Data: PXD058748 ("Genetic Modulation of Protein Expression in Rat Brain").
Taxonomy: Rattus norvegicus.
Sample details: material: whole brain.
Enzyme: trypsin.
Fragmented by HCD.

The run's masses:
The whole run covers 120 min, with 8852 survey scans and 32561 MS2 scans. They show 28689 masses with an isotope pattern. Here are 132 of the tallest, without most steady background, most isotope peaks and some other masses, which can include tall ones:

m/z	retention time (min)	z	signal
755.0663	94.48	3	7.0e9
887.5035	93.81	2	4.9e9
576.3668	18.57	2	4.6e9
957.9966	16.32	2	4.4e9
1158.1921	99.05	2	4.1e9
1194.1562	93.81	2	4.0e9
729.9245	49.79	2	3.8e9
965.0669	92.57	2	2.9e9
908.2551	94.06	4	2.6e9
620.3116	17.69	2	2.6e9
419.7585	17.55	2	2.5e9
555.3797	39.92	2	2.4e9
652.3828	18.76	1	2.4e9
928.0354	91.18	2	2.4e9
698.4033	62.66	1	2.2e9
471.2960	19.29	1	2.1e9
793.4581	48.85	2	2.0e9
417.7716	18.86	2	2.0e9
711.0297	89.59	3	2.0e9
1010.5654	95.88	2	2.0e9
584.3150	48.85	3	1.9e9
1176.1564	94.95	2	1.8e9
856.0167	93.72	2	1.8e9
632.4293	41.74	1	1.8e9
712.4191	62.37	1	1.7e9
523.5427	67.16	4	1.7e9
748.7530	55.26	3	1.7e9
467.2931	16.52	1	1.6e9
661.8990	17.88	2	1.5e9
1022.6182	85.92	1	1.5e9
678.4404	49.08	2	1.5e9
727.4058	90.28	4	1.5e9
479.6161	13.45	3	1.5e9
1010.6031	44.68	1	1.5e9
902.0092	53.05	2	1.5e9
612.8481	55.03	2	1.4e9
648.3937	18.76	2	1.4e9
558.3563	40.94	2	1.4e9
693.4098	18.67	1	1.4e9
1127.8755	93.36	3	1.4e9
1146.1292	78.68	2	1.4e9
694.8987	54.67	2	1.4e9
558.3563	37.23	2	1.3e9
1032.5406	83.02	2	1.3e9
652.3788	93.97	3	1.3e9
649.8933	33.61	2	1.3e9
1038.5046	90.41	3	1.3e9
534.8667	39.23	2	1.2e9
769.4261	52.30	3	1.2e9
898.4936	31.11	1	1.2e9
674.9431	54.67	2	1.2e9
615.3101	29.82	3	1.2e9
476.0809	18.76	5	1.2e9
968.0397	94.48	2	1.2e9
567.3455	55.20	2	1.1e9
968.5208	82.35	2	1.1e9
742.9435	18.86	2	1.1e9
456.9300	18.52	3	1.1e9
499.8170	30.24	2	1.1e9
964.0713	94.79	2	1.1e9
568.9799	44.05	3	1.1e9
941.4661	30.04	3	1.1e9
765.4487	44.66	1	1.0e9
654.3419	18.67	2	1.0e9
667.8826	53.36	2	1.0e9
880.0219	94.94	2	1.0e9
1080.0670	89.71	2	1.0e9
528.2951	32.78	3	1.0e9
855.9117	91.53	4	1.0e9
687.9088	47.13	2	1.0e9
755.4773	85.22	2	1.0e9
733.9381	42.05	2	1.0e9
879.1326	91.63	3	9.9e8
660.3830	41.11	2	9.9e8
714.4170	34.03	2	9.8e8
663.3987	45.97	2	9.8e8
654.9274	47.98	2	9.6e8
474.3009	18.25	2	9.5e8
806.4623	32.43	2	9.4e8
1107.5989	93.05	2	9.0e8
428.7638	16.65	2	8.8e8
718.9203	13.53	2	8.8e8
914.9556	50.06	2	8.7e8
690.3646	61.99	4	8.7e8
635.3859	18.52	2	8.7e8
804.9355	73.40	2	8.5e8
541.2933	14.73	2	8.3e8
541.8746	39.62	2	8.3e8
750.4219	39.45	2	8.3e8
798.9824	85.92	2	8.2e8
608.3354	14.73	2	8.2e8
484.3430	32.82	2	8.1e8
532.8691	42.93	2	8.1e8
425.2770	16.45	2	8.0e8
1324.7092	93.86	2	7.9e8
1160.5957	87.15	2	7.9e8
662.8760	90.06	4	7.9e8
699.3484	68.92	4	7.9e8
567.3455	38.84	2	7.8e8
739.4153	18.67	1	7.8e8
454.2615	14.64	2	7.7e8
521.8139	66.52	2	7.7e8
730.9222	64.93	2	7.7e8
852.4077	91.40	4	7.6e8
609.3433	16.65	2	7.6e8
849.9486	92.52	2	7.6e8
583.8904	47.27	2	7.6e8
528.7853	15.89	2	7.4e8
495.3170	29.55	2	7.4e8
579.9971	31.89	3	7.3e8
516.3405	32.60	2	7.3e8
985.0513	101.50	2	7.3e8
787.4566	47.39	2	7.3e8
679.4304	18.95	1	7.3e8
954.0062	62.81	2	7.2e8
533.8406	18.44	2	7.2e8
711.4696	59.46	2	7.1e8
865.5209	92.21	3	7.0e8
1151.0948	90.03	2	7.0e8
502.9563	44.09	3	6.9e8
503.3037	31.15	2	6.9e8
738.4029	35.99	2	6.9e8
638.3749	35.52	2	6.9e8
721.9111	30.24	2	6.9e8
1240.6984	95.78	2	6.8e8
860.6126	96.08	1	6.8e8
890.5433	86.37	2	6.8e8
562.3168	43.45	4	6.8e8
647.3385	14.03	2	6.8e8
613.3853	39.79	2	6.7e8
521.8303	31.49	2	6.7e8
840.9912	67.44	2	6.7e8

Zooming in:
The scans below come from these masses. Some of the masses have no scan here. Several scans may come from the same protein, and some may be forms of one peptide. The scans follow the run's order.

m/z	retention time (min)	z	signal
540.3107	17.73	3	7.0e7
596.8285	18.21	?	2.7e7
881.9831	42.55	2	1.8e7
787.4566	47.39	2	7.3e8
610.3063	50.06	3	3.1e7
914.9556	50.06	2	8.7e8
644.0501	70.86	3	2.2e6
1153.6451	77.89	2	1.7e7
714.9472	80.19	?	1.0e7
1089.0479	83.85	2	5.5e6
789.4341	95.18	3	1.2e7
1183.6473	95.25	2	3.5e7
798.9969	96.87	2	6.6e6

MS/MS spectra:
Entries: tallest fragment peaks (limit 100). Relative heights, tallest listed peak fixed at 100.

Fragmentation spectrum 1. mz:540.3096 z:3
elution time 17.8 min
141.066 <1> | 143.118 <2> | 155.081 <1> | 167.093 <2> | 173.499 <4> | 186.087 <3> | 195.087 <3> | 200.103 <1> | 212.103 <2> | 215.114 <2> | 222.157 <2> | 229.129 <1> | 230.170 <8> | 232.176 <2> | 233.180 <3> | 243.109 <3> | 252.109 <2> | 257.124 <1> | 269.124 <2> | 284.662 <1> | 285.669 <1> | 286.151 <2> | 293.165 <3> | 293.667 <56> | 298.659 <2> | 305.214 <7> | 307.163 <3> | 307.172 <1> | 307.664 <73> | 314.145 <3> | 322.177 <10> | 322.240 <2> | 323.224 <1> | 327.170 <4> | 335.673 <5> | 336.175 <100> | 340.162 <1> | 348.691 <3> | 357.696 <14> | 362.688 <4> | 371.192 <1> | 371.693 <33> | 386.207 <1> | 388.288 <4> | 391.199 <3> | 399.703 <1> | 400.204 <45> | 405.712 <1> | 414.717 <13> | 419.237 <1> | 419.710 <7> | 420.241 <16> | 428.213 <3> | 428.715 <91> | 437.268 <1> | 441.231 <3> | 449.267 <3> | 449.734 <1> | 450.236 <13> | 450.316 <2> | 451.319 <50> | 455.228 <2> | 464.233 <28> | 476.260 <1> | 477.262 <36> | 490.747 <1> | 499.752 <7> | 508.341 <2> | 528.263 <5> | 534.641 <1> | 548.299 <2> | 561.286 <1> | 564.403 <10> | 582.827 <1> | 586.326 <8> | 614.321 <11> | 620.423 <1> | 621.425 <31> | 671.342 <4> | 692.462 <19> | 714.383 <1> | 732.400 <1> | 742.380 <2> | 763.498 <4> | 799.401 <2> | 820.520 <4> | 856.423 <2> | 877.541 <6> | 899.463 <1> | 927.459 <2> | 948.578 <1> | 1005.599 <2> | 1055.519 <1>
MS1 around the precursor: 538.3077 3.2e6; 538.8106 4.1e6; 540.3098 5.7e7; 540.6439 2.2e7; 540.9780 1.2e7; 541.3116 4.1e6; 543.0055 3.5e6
Sequence: unknown

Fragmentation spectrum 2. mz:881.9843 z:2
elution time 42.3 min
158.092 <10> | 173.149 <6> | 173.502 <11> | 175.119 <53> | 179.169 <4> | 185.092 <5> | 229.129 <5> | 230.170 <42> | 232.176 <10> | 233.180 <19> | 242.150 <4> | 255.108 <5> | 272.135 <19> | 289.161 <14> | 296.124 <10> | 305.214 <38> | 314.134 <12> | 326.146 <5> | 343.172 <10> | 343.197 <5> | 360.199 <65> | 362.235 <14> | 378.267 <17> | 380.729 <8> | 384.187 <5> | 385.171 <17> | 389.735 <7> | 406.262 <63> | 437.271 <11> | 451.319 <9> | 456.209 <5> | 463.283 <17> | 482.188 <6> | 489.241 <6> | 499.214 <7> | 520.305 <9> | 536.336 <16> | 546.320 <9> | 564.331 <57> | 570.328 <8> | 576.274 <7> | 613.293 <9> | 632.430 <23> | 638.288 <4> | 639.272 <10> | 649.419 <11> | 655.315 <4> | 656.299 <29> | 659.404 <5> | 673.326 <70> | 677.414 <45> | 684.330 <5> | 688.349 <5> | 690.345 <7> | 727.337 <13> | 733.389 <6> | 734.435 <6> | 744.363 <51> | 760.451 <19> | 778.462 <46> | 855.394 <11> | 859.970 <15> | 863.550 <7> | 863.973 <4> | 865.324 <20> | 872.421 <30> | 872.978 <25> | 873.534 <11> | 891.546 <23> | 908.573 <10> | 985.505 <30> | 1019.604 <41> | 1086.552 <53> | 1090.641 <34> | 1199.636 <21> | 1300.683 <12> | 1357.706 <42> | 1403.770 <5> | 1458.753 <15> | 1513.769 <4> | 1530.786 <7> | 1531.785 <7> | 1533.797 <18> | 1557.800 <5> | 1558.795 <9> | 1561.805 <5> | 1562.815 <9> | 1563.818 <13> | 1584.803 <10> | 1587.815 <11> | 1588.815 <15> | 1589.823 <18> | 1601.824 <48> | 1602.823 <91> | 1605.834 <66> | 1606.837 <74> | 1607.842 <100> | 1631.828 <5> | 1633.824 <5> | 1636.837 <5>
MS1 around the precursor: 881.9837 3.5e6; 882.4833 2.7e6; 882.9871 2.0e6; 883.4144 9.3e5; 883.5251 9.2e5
Sequence: [TMTpro]-TGTITLQAPSEANR
Probability: 99%
Source protein: Oligophrenin-1 (Ophn1, P0CAX5)
Peak annotations: {"y1+": 175.119, "y2+": 289.161, "y3+": 360.199, "y4+": 489.241, "y5+": 576.274, "y6+": 673.326, "y7+": 744.363, "y8+": 872.421, "y9+": 985.505, "y10+": 1086.552, "y11+": 1199.636, "y12+": 1300.683, "y13+": 1357.706, "b1+": 406.262, "b2+": 463.283, "b3+": 564.331, "b4+": 677.414, "b5+": 778.462, "b6+": 891.546, "b7+": 1019.604, "b8+": 1090.641, "b11+": 1403.770, "y1-NH3+": 158.092, "y2-NH3+": 272.135, "y3-NH3+": 343.172, "y6-H2O+": 655.315, "y6-NH3+": 656.299, "y7-NH3+": 727.337, "y8-NH3+": 855.394, "b3-H2O+": 546.320, "b4-H2O+": 659.404, "b5-H2O+": 760.451, "b6-H2O+": 873.534, "a1+": 378.267, "a3+": 536.336, "a4+": 649.419, "a6+": 863.550, "precursor-H2O++": 872.978, "internal PS": 185.092, "internal LQ": 242.150, "internal PSE-H2O": 296.124, "internal PSE": 314.134, "internal TLQ": 343.197, "internal QAPS": 384.187, "internal APSE": 385.171, "internal PSEAN": 499.214, "cleaved tag": 305.214}

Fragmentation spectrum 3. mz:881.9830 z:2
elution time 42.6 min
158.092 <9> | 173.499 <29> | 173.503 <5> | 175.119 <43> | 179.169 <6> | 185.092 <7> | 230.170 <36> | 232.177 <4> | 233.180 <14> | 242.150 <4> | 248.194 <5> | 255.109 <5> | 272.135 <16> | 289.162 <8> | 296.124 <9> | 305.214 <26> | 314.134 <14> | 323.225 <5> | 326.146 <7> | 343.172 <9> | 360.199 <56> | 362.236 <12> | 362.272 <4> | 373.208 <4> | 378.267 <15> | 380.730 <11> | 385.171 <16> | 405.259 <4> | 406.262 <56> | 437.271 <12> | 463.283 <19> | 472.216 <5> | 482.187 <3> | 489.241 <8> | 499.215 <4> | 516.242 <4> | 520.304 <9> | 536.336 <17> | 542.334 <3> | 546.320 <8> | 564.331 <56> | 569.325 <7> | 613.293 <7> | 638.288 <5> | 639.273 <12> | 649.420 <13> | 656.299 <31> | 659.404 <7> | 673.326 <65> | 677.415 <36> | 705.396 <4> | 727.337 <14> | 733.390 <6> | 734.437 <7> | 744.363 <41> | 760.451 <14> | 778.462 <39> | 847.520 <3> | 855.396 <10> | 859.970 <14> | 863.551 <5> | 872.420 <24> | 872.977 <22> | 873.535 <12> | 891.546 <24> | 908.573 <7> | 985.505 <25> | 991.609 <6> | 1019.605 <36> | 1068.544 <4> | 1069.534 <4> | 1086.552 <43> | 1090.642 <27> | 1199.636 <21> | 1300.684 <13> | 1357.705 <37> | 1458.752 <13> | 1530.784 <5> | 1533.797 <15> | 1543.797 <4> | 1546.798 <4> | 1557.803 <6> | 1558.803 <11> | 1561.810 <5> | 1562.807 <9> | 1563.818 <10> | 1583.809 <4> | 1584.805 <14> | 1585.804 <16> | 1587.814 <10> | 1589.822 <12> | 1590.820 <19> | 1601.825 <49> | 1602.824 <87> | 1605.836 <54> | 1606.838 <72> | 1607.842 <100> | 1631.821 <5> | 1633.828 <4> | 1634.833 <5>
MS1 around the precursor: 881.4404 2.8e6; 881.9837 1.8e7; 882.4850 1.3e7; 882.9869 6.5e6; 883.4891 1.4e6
The same precursor as scan 2 and at about the same time. The peaks in common include scan 2's y6+, y7+, y8+, y9+, y10+, y11+, y12+ and y13+.
Sequence: [TMTpro]-TGTITLQAPSEANR
Probability: 99%
Source protein: Oligophrenin-1 (Ophn1, P0CAX5)
Peak annotations: {"y1+": 175.119, "y2+": 289.162, "y3+": 360.199, "y4+": 489.241, "y6+": 673.326, "y7+": 744.363, "y8+": 872.420, "y9+": 985.505, "y10+": 1086.552, "y11+": 1199.636, "y12+": 1300.684, "y13+": 1357.705, "b1+": 406.262, "b2+": 463.283, "b3+": 564.331, "b4+": 677.415, "b5+": 778.462, "b6+": 891.546, "b7+": 1019.605, "b8+": 1090.642, "y1-NH3+": 158.092, "y2-NH3+": 272.135, "y3-NH3+": 343.172, "y4-NH3+": 472.216, "y6-NH3+": 656.299, "y7-NH3+": 727.337, "y8-NH3+": 855.396, "y10-H2O+": 1068.544, "y10-NH3+": 1069.534, "b3-H2O+": 546.320, "b4-H2O+": 659.404, "b5-H2O+": 760.451, "b6-H2O+": 873.535, "a1+": 378.267, "a3+": 536.336, "a4+": 649.420, "a6+": 863.551, "a7+": 991.609, "precursor-H2O++": 872.977, "internal PS": 185.092, "internal LQ": 242.150, "internal PSE-H2O": 296.124, "internal PSE": 314.134, "internal GTIT": 373.208, "internal APSE": 385.171, "internal PSEAN": 499.215, "cleaved tag": 305.214}

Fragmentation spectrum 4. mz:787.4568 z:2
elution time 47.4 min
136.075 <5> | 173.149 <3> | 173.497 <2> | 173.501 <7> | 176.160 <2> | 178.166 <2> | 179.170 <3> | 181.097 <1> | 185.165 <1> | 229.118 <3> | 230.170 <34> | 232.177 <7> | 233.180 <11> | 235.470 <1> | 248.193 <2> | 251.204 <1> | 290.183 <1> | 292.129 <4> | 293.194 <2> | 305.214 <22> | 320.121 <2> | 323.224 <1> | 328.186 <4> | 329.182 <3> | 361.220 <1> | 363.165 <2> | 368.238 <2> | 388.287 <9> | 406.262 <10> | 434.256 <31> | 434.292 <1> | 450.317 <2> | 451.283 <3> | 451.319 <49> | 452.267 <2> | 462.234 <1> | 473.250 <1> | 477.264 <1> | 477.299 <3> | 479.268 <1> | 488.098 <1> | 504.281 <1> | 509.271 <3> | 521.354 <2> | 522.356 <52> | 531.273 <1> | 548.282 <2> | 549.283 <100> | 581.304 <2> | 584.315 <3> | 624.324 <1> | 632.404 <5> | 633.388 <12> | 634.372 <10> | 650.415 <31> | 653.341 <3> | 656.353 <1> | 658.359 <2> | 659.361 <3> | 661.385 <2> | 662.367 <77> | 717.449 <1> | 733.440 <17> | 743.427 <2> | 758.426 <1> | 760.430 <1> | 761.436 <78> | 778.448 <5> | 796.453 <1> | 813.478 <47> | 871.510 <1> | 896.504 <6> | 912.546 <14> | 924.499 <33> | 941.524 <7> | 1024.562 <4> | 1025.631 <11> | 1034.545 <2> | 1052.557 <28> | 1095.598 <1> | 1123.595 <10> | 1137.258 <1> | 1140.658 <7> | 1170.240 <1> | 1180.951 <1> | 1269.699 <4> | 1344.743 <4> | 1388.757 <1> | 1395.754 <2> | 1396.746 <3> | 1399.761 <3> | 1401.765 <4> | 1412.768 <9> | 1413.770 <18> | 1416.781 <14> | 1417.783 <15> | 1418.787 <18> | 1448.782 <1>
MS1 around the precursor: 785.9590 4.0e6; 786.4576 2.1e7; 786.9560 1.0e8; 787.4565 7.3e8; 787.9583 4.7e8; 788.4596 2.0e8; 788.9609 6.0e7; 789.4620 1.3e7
Sequence: [TMTpro]-EDLVYQAK[TMTpro]
Probability: 99%
Source protein: 14-3-3 protein epsilon (Ywhae, P62260)
Peak annotations: {"y1+": 451.319, "y2+": 522.356, "y3+": 650.415, "y4+": 813.478, "y5+": 912.546, "y6+": 1025.631, "y7+": 1140.658, "b1+": 434.256, "b2+": 549.283, "b3+": 662.367, "b4+": 761.436, "b5+": 924.499, "b6+": 1052.557, "b7+": 1123.595, "y1-NH3+": 434.292, "y3-H2O+": 632.404, "y3-NH3+": 633.388, "y4-NH3+": 796.453, "b2-H2O+": 531.273, "b4-H2O+": 743.427, "b6-H2O+": 1034.545, "a1+": 406.262, "a3+": 634.372, "a4+": 733.440, "a5+": 896.504, "a6+": 1024.562, "a7+": 1095.598, "precursor-H2O++": 778.448, "internal DL": 229.118, "internal YQ": 292.129, "internal DLV": 328.186, "internal YQA": 363.165, "internal VYQA": 462.234, "internal LVYQ": 504.281, "immonium Y": 136.075, "cleaved tag": 305.214}

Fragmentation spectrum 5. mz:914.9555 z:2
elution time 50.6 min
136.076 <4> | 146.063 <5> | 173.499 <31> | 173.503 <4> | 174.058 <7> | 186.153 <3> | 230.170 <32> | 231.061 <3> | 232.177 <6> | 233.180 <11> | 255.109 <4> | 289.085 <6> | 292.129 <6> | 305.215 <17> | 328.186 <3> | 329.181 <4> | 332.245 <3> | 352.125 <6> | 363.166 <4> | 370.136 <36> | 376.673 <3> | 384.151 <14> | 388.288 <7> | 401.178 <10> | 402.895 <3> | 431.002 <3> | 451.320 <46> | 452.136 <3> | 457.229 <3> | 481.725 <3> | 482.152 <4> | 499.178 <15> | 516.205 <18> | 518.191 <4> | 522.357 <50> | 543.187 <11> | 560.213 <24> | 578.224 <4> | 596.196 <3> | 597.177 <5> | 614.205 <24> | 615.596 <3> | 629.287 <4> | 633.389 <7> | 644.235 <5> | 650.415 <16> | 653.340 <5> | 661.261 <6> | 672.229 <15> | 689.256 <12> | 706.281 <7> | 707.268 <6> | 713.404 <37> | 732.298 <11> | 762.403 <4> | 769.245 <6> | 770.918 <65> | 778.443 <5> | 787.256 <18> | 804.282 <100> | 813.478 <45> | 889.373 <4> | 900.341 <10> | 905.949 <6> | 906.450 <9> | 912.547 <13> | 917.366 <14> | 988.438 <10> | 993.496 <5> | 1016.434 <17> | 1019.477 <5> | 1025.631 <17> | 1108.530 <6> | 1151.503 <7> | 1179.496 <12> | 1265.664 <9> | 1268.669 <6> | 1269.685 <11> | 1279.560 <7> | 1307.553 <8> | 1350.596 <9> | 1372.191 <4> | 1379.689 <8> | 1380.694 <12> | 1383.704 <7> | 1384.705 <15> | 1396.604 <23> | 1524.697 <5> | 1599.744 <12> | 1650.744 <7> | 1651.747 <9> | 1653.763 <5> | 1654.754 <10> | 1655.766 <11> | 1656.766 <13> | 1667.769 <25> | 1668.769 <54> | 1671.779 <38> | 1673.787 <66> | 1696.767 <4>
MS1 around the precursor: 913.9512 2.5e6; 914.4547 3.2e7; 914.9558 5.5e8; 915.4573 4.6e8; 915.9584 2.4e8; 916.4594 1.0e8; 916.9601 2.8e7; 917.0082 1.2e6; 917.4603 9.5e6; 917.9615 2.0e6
Against scan 4, this peptide measures about 255.00 Da heavier. The peaks in common include scan 4's y1+, y2+, y3+, y4+, y5+ and y6+. Shifted by that mass: scan 4's b1+ to 689.256 (b5+ here), b2+ to 804.282 (b6+ here), b3+ to 917.366 (b7+ here), b4+ to 1016.434 (b8+ here), b5+ to 1179.496 (b9+ here).
Sequence: [Acetyl]-MDDREDLVYQAK[TMTpro]
Probability: 99%
Source protein: 14-3-3 protein epsilon (Ywhae, P62260)
Peak annotations: {"y1+": 451.320, "y2+": 522.357, "y3+": 650.415, "y4+": 813.478, "y5+": 912.547, "y6+": 1025.631, "y9++": 713.404, "y10++": 770.918, "b1+": 174.058, "b2+": 289.085, "b4+": 560.213, "b5+": 689.256, "b6+": 804.282, "b7+": 917.366, "b8+": 1016.434, "b9+": 1179.496, "b10+": 1307.553, "y3-NH3+": 633.389, "y10-NH3++": 762.403, "b4-NH3+": 543.187, "b5-NH3+": 672.229, "b6-NH3+": 787.256, "b7-NH3+": 900.341, "a1+": 146.063, "a5+": 661.261, "a7+": 889.373, "a8+": 988.438, "a9+": 1151.503, "a10+": 1279.560, "precursor-H2O++": 905.949, "precursor-NH3++": 906.450, "internal DD": 231.061, "internal YQ": 292.129, "internal DLV": 328.186, "internal YQA": 363.166, "internal DRE": 401.178, "internal EDLV": 457.229, "internal DDRE": 516.205, "immonium Y": 136.076, "cleaved tag": 305.215}

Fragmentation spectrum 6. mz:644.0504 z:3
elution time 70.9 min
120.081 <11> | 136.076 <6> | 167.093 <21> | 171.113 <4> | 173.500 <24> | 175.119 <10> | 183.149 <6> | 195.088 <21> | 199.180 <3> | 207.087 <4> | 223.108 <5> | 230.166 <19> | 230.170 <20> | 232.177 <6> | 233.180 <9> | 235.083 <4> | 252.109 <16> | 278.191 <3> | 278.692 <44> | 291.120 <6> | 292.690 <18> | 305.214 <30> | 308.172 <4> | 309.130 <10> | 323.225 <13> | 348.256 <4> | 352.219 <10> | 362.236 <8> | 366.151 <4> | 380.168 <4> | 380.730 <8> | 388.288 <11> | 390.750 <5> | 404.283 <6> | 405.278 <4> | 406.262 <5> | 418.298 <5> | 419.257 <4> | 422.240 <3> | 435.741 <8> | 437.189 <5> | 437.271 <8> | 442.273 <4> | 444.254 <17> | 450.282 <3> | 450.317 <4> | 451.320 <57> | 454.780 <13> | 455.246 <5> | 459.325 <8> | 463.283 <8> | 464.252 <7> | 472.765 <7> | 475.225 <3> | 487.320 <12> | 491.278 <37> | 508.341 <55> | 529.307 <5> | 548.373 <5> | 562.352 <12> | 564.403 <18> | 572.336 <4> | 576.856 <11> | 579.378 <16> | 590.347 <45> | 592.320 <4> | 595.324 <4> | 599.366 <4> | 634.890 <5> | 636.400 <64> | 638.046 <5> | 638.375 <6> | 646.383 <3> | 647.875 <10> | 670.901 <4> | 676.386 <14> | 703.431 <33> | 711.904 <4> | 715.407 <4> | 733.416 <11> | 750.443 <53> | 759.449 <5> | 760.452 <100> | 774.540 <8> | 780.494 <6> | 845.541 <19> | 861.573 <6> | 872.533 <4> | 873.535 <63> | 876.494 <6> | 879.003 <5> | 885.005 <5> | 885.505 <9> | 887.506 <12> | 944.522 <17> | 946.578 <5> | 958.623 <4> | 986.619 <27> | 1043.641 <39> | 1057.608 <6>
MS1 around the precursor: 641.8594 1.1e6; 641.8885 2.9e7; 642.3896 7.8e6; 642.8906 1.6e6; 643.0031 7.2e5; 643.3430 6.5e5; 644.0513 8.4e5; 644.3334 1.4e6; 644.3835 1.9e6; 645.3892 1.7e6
Sequence: [TMTpro]-GEVLGLLGHNGAGK[TMTpro]
Probability: 99%
Source protein: ATP binding cassette subfamily A member 9 (Abca9, A0A0G2K3S4)
Peak annotations: {"y1+": 451.320, "y2+": 508.341, "y3+": 579.378, "y4+": 636.400, "y5+": 750.443, "y6+": 887.506, "y6++": 444.254, "y7+": 944.522, "y7++": 472.765, "y8+": 1057.608, "y8++": 529.307, "y11++": 670.901, "b1+": 362.236, "b2+": 491.278, "b3+": 590.347, "b4+": 703.431, "b5+": 760.452, "b6+": 873.535, "b7+": 986.619, "b8+": 1043.641, "b10++": 647.875, "b11++": 676.386, "b12++": 711.904, "y5-NH3+": 733.416, "y6-NH3++": 435.741, "y7-NH3++": 464.252, "b3-H2O+": 572.336, "a2+": 463.283, "a3+": 562.352, "a6+": 845.541, "a7+": 958.623, "precursor-H2O+++": 638.046, "precursor-NH3+++": 638.375, "internal GH-CO": 167.093, "internal LG": 171.113, "internal GH": 195.088, "internal HN": 252.109, "internal LGH": 308.172, "internal GHN": 309.130, "internal GHNG": 366.151, "internal HNGA": 380.168, "cleaved tag": 305.214}

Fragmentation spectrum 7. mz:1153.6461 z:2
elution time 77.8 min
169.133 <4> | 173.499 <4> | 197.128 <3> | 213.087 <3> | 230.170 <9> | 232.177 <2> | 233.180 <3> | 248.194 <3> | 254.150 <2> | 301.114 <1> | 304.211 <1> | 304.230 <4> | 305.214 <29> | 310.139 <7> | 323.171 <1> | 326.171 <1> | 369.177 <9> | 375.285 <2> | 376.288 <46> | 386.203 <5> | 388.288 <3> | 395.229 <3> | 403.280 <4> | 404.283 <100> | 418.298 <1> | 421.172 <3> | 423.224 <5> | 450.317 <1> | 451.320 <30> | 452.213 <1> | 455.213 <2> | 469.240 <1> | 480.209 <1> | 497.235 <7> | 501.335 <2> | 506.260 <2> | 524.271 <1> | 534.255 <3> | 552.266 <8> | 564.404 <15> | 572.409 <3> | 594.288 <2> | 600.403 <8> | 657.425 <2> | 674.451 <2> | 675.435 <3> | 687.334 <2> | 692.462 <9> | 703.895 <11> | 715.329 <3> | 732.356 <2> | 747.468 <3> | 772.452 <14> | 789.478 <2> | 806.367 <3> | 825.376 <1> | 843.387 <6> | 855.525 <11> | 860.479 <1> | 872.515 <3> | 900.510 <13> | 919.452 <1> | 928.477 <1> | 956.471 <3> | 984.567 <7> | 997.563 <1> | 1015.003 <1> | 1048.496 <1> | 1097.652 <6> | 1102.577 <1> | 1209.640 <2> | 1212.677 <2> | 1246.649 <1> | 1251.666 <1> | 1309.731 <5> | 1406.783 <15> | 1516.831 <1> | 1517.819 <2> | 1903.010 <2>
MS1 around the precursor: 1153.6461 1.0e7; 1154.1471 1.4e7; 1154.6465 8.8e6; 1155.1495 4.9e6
Sequence: [TMTpro]-VPVGDQPPDIEYQIK[TMTpro]
Probability: 99%
Source protein: Dynamin-2 (Dnm2, P39052)
Peak annotations: {"y1+": 451.320, "y2+": 564.404, "y3+": 692.462, "y4+": 855.525, "y5+": 984.567, "y6+": 1097.652, "y7+": 1212.677, "y8+": 1309.731, "y9+": 1406.783, "y9++": 703.895, "y14+": 1903.010, "b1+": 404.283, "b2+": 501.335, "b3+": 600.403, "b4+": 657.425, "b5+": 772.452, "b6+": 900.510, "b7+": 997.563, "b9+": 1209.640, "y3-H2O+": 674.451, "y3-NH3+": 675.435, "y10-H2O+": 1516.831, "y10-NH3+": 1517.819, "a1+": 376.288, "a3+": 572.409, "a6+": 872.515, "internal PV-CO": 169.133, "internal PV": 197.128, "internal PD": 213.087, "internal PVG": 254.150, "internal GDQ": 301.114, "internal PPD": 310.139, "internal QPP": 323.171, "internal PDI": 326.171, "internal PVGD": 369.177, "internal EYQ": 421.172, "internal PPDI": 423.224, "internal PDIE": 455.213, "internal PVGDQ": 497.235, "internal IEYQ": 534.255, "internal PPDIE": 552.266, "internal PVGDQP": 594.288, "internal PPDIEY": 715.329, "cleaved tag": 305.214}

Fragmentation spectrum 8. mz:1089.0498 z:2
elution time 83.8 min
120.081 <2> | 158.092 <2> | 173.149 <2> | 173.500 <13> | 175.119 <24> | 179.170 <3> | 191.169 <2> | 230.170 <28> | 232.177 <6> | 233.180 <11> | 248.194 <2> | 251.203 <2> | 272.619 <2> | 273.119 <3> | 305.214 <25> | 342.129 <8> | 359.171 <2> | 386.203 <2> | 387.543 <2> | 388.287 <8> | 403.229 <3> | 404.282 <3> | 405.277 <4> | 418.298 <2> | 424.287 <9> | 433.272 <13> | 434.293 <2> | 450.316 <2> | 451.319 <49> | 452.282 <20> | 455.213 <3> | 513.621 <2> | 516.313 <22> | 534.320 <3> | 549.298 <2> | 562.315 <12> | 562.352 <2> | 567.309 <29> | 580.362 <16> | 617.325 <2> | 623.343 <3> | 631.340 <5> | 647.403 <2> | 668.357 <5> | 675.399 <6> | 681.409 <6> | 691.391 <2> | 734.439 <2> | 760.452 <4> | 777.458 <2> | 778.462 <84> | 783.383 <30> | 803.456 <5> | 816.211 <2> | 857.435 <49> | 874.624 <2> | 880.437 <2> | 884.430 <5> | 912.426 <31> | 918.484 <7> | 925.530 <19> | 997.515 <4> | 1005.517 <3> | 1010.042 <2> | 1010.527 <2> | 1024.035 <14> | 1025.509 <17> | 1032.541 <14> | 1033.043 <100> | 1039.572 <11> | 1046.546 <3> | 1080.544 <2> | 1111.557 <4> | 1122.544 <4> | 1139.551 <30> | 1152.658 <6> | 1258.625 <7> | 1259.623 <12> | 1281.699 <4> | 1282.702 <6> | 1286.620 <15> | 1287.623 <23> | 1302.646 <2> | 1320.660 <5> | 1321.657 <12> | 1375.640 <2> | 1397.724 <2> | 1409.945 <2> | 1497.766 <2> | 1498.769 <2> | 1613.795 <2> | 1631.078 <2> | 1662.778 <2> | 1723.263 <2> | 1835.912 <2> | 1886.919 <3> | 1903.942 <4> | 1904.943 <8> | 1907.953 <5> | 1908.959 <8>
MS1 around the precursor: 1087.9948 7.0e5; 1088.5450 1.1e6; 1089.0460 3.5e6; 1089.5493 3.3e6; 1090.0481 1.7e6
Sequence: [TMTpro]-QELQDSLSDPEDILDR
Probability: 99%
Source protein: Zinc finger RNA binding protein 2 (Zfr2, A0A8I5Y1D0)
Peak annotations: {"y1+": 175.119, "y3+": 403.229, "y4+": 516.313, "y5+": 631.340, "y7+": 857.435, "b1+": 433.272, "b2+": 562.315, "b3+": 675.399, "b4+": 803.456, "b5+": 918.484, "b6+": 1005.517, "b9+": 1320.660, "y1-NH3+": 158.092, "y2-NH3+": 273.119, "y3-NH3+": 386.203, "b9-H2O+": 1302.646, "a1+": 405.277, "a2+": 534.320, "a3+": 647.403, "cleaved tag": 305.214}

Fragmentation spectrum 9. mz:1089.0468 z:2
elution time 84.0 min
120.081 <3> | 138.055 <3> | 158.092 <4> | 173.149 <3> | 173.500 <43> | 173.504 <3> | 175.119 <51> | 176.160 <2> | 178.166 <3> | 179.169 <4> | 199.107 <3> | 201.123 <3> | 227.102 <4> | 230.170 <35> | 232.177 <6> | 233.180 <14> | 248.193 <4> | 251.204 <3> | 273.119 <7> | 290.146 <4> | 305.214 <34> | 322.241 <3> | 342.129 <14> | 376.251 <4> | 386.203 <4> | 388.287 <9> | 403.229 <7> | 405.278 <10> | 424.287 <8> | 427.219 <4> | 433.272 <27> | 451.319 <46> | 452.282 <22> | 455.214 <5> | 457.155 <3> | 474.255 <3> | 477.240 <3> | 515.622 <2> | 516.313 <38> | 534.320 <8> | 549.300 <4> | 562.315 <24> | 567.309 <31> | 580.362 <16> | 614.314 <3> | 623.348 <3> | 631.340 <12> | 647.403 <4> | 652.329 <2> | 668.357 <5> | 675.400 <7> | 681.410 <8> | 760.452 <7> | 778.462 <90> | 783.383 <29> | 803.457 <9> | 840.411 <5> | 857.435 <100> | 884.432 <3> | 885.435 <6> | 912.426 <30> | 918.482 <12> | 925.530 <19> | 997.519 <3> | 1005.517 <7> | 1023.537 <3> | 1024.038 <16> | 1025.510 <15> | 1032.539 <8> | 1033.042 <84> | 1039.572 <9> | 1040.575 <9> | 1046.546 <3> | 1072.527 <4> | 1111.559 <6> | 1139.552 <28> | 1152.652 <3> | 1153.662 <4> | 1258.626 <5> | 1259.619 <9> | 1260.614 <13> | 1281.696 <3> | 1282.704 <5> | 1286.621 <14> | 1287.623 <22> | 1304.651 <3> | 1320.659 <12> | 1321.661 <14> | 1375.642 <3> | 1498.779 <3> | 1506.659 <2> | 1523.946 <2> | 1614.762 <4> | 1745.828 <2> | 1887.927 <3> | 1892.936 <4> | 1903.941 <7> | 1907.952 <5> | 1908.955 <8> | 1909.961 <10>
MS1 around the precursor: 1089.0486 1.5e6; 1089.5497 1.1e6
Same precursor as scan 8 and at about the same time. Shared peaks include that scan's b5+, b6+, b9+, y1+, y3+, y4+, y5+ and y7+.
Sequence: [TMTpro]-QELQDSLSDPEDILDR
Probability: 99%
Source protein: Zinc finger RNA binding protein 2 (Zfr2, A0A8I5Y1D0)
Peak annotations: {"y1+": 175.119, "y2+": 290.146, "y3+": 403.229, "y4+": 516.313, "y5+": 631.340, "y7+": 857.435, "y11+": 1259.619, "b1+": 433.272, "b2+": 562.315, "b3+": 675.400, "b4+": 803.457, "b5+": 918.482, "b6+": 1005.517, "b9+": 1320.659, "y1-NH3+": 158.092, "y2-NH3+": 273.119, "y3-NH3+": 386.203, "y5-NH3+": 614.314, "y7-NH3+": 840.411, "a1+": 405.278, "a2+": 534.320, "a3+": 647.403, "internal DPE": 342.129, "internal PEDI": 455.214, "internal DPED": 457.155, "cleaved tag": 305.214, "y11+ isotope": 1260.614, "b9+ isotope": 1321.661}

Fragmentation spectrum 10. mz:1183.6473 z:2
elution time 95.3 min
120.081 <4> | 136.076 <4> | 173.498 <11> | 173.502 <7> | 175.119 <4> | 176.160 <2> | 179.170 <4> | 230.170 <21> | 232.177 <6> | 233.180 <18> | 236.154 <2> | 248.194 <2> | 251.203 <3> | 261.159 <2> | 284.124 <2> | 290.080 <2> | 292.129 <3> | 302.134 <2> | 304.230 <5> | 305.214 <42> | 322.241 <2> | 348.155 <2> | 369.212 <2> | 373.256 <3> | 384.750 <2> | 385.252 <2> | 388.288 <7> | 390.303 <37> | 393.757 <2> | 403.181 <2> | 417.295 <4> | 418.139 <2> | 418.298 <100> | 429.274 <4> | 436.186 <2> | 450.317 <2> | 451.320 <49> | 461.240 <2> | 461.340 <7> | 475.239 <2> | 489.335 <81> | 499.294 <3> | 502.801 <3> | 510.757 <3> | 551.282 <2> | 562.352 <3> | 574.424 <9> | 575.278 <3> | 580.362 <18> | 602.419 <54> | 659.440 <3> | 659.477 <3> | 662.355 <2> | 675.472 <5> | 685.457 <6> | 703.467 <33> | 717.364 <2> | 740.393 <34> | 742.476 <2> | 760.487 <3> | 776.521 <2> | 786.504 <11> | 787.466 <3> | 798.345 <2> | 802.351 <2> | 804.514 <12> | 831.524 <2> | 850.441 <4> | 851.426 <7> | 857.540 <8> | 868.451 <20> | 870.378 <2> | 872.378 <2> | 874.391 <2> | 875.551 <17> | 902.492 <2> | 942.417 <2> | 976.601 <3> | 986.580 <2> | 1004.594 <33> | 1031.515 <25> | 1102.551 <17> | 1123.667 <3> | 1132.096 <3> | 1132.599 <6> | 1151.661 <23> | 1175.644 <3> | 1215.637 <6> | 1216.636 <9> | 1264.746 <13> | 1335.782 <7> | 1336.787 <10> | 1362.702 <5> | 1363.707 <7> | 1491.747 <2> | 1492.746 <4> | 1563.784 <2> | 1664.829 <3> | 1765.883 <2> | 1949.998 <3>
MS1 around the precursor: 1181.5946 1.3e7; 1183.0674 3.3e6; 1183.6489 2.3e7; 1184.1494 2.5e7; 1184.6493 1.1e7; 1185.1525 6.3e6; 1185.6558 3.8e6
Sequence: [TMTpro]-LALTTAEFLAYQC[Carbamidomethyl]EK[TMTpro]
Probability: 99%
Source protein: V-type proton ATPase subunit B, brain isoform (Atp6v1b2, P62815)
Peak annotations: {"y1+": 451.320, "y2+": 580.362, "y3+": 740.393, "y4+": 868.451, "y5+": 1031.515, "y6+": 1102.551, "y7+": 1215.637, "y8+": 1362.702, "y9+": 1491.747, "b1+": 418.298, "b2+": 489.335, "b3+": 602.419, "b4+": 703.467, "b5+": 804.514, "b6+": 875.551, "b7+": 1004.594, "b8+": 1151.661, "b9+": 1264.746, "b10+": 1335.782, "y2-H2O+": 562.352, "y4-H2O+": 850.441, "y4-NH3+": 851.426, "b4-H2O+": 685.457, "b5-H2O+": 786.504, "b6-H2O+": 857.540, "b7-H2O+": 986.580, "a1+": 390.303, "a2+": 461.340, "a3+": 574.424, "a4+": 675.472, "a5+": 776.521, "a7+": 976.601, "a8+": 1123.667, "internal FL": 261.159, "internal TAE-H2O": 284.124, "internal C[Carbamidomethyl]E": 290.080, "internal YQ": 292.129, "internal TAE": 302.134, "internal AEF": 348.155, "internal TTAE": 403.181, "internal QC[Carbamidomethyl]E": 418.139, "internal AEFL": 461.240, "immonium F": 120.081, "immonium Y": 136.076, "cleaved tag": 305.214, "b10+ isotope": 1336.787, "y8+ isotope": 1363.707, "y9+ isotope": 1492.746}

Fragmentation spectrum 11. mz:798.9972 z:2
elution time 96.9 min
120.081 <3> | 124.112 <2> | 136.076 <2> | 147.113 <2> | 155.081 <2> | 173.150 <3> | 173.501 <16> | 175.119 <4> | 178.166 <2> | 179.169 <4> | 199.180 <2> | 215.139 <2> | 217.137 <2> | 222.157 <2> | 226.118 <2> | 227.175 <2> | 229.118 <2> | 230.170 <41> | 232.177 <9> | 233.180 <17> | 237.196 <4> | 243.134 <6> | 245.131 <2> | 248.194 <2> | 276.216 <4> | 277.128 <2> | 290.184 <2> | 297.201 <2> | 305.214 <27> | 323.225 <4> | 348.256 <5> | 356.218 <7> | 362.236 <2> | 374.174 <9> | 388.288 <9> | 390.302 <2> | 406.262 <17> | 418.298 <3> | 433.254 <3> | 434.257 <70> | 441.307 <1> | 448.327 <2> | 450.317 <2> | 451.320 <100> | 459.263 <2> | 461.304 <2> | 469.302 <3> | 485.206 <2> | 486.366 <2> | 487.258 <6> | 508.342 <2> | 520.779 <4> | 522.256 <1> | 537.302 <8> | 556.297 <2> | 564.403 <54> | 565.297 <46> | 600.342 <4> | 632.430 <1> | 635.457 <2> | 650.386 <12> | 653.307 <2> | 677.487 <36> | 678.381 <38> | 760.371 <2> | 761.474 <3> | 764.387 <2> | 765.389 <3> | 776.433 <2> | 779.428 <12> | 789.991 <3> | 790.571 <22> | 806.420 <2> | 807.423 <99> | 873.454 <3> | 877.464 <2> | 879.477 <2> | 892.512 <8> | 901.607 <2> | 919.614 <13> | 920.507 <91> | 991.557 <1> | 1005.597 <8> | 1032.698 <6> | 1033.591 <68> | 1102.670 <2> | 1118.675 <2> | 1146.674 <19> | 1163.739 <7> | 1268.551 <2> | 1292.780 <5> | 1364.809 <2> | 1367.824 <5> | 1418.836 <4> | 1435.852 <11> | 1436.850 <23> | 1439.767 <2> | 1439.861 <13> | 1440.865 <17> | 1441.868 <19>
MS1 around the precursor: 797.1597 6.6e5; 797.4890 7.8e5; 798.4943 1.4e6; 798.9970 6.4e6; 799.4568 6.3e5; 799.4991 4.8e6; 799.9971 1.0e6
Sequence: [TMTpro]-EMLELLIK[TMTpro]
Probability: 99%
Source protein: Oligophrenin-1 (Ophn1, P0CAX5)
Peak annotations: {"y1+": 451.320, "y2+": 564.403, "y3+": 677.487, "y4+": 790.571, "y5+": 919.614, "y6+": 1032.698, "y7+": 1163.739, "b1+": 434.257, "b2+": 565.297, "b3+": 678.381, "b4+": 807.423, "b5+": 920.507, "b6+": 1033.591, "b7+": 1146.674, "y5-H2O+": 901.607, "y6-NH3++": 508.342, "a1+": 406.262, "a2+": 537.302, "a3+": 650.386, "a4+": 779.428, "a5+": 892.512, "a6+": 1005.597, "a7+": 1118.675, "precursor-H2O++": 789.991, "internal LL-CO": 199.180, "internal LE-CO": 215.139, "internal ML-CO": 217.137, "internal LL": 227.175, "internal LE": 243.134, "internal ML": 245.131, "internal LEL": 356.218, "internal MLE": 374.174, "internal LELL": 469.302, "internal MLEL": 487.258, "cleaved tag": 305.214}

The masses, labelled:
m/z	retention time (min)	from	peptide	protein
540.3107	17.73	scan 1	no label	-
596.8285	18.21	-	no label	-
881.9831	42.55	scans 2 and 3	[TMTpro]-TGTITLQAPSEANR	Ophn1
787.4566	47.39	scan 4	[TMTpro]-EDLVYQAK[TMTpro]	Ywhae
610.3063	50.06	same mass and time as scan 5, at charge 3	[Acetyl]-MDDREDLVYQAK[TMTpro]	Ywhae
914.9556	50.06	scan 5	[Acetyl]-MDDREDLVYQAK[TMTpro]	Ywhae
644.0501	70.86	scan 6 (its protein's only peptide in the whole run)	[TMTpro]-GEVLGLLGHNGAGK[TMTpro]	Abca9 (rests on one peptide)
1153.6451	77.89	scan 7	[TMTpro]-VPVGDQPPDIEYQIK[TMTpro]	Dnm2
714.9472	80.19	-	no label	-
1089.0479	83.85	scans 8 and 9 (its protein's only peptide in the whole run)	[TMTpro]-QELQDSLSDPEDILDR	Zfr2 (rests on one peptide)
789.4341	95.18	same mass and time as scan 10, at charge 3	[TMTpro]-LALTTAEFLAYQC[Carbamidomethyl]EK[TMTpro]	Atp6v1b2
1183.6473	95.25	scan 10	[TMTpro]-LALTTAEFLAYQC[Carbamidomethyl]EK[TMTpro]	Atp6v1b2
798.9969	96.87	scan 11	[TMTpro]-EMLELLIK[TMTpro]	Ophn1

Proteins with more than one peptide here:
- Scans 2, 3 and 11: 2 peptides of Oligophrenin-1 (Ophn1, P0CAX5). These scans cover residues 343-356 and 498-505 of its 802 residues.
- Scans 4 and 5: 2 peptides of 14-3-3 protein epsilon (Ywhae, P62260). These scans cover residues 1-12 of its 255 residues.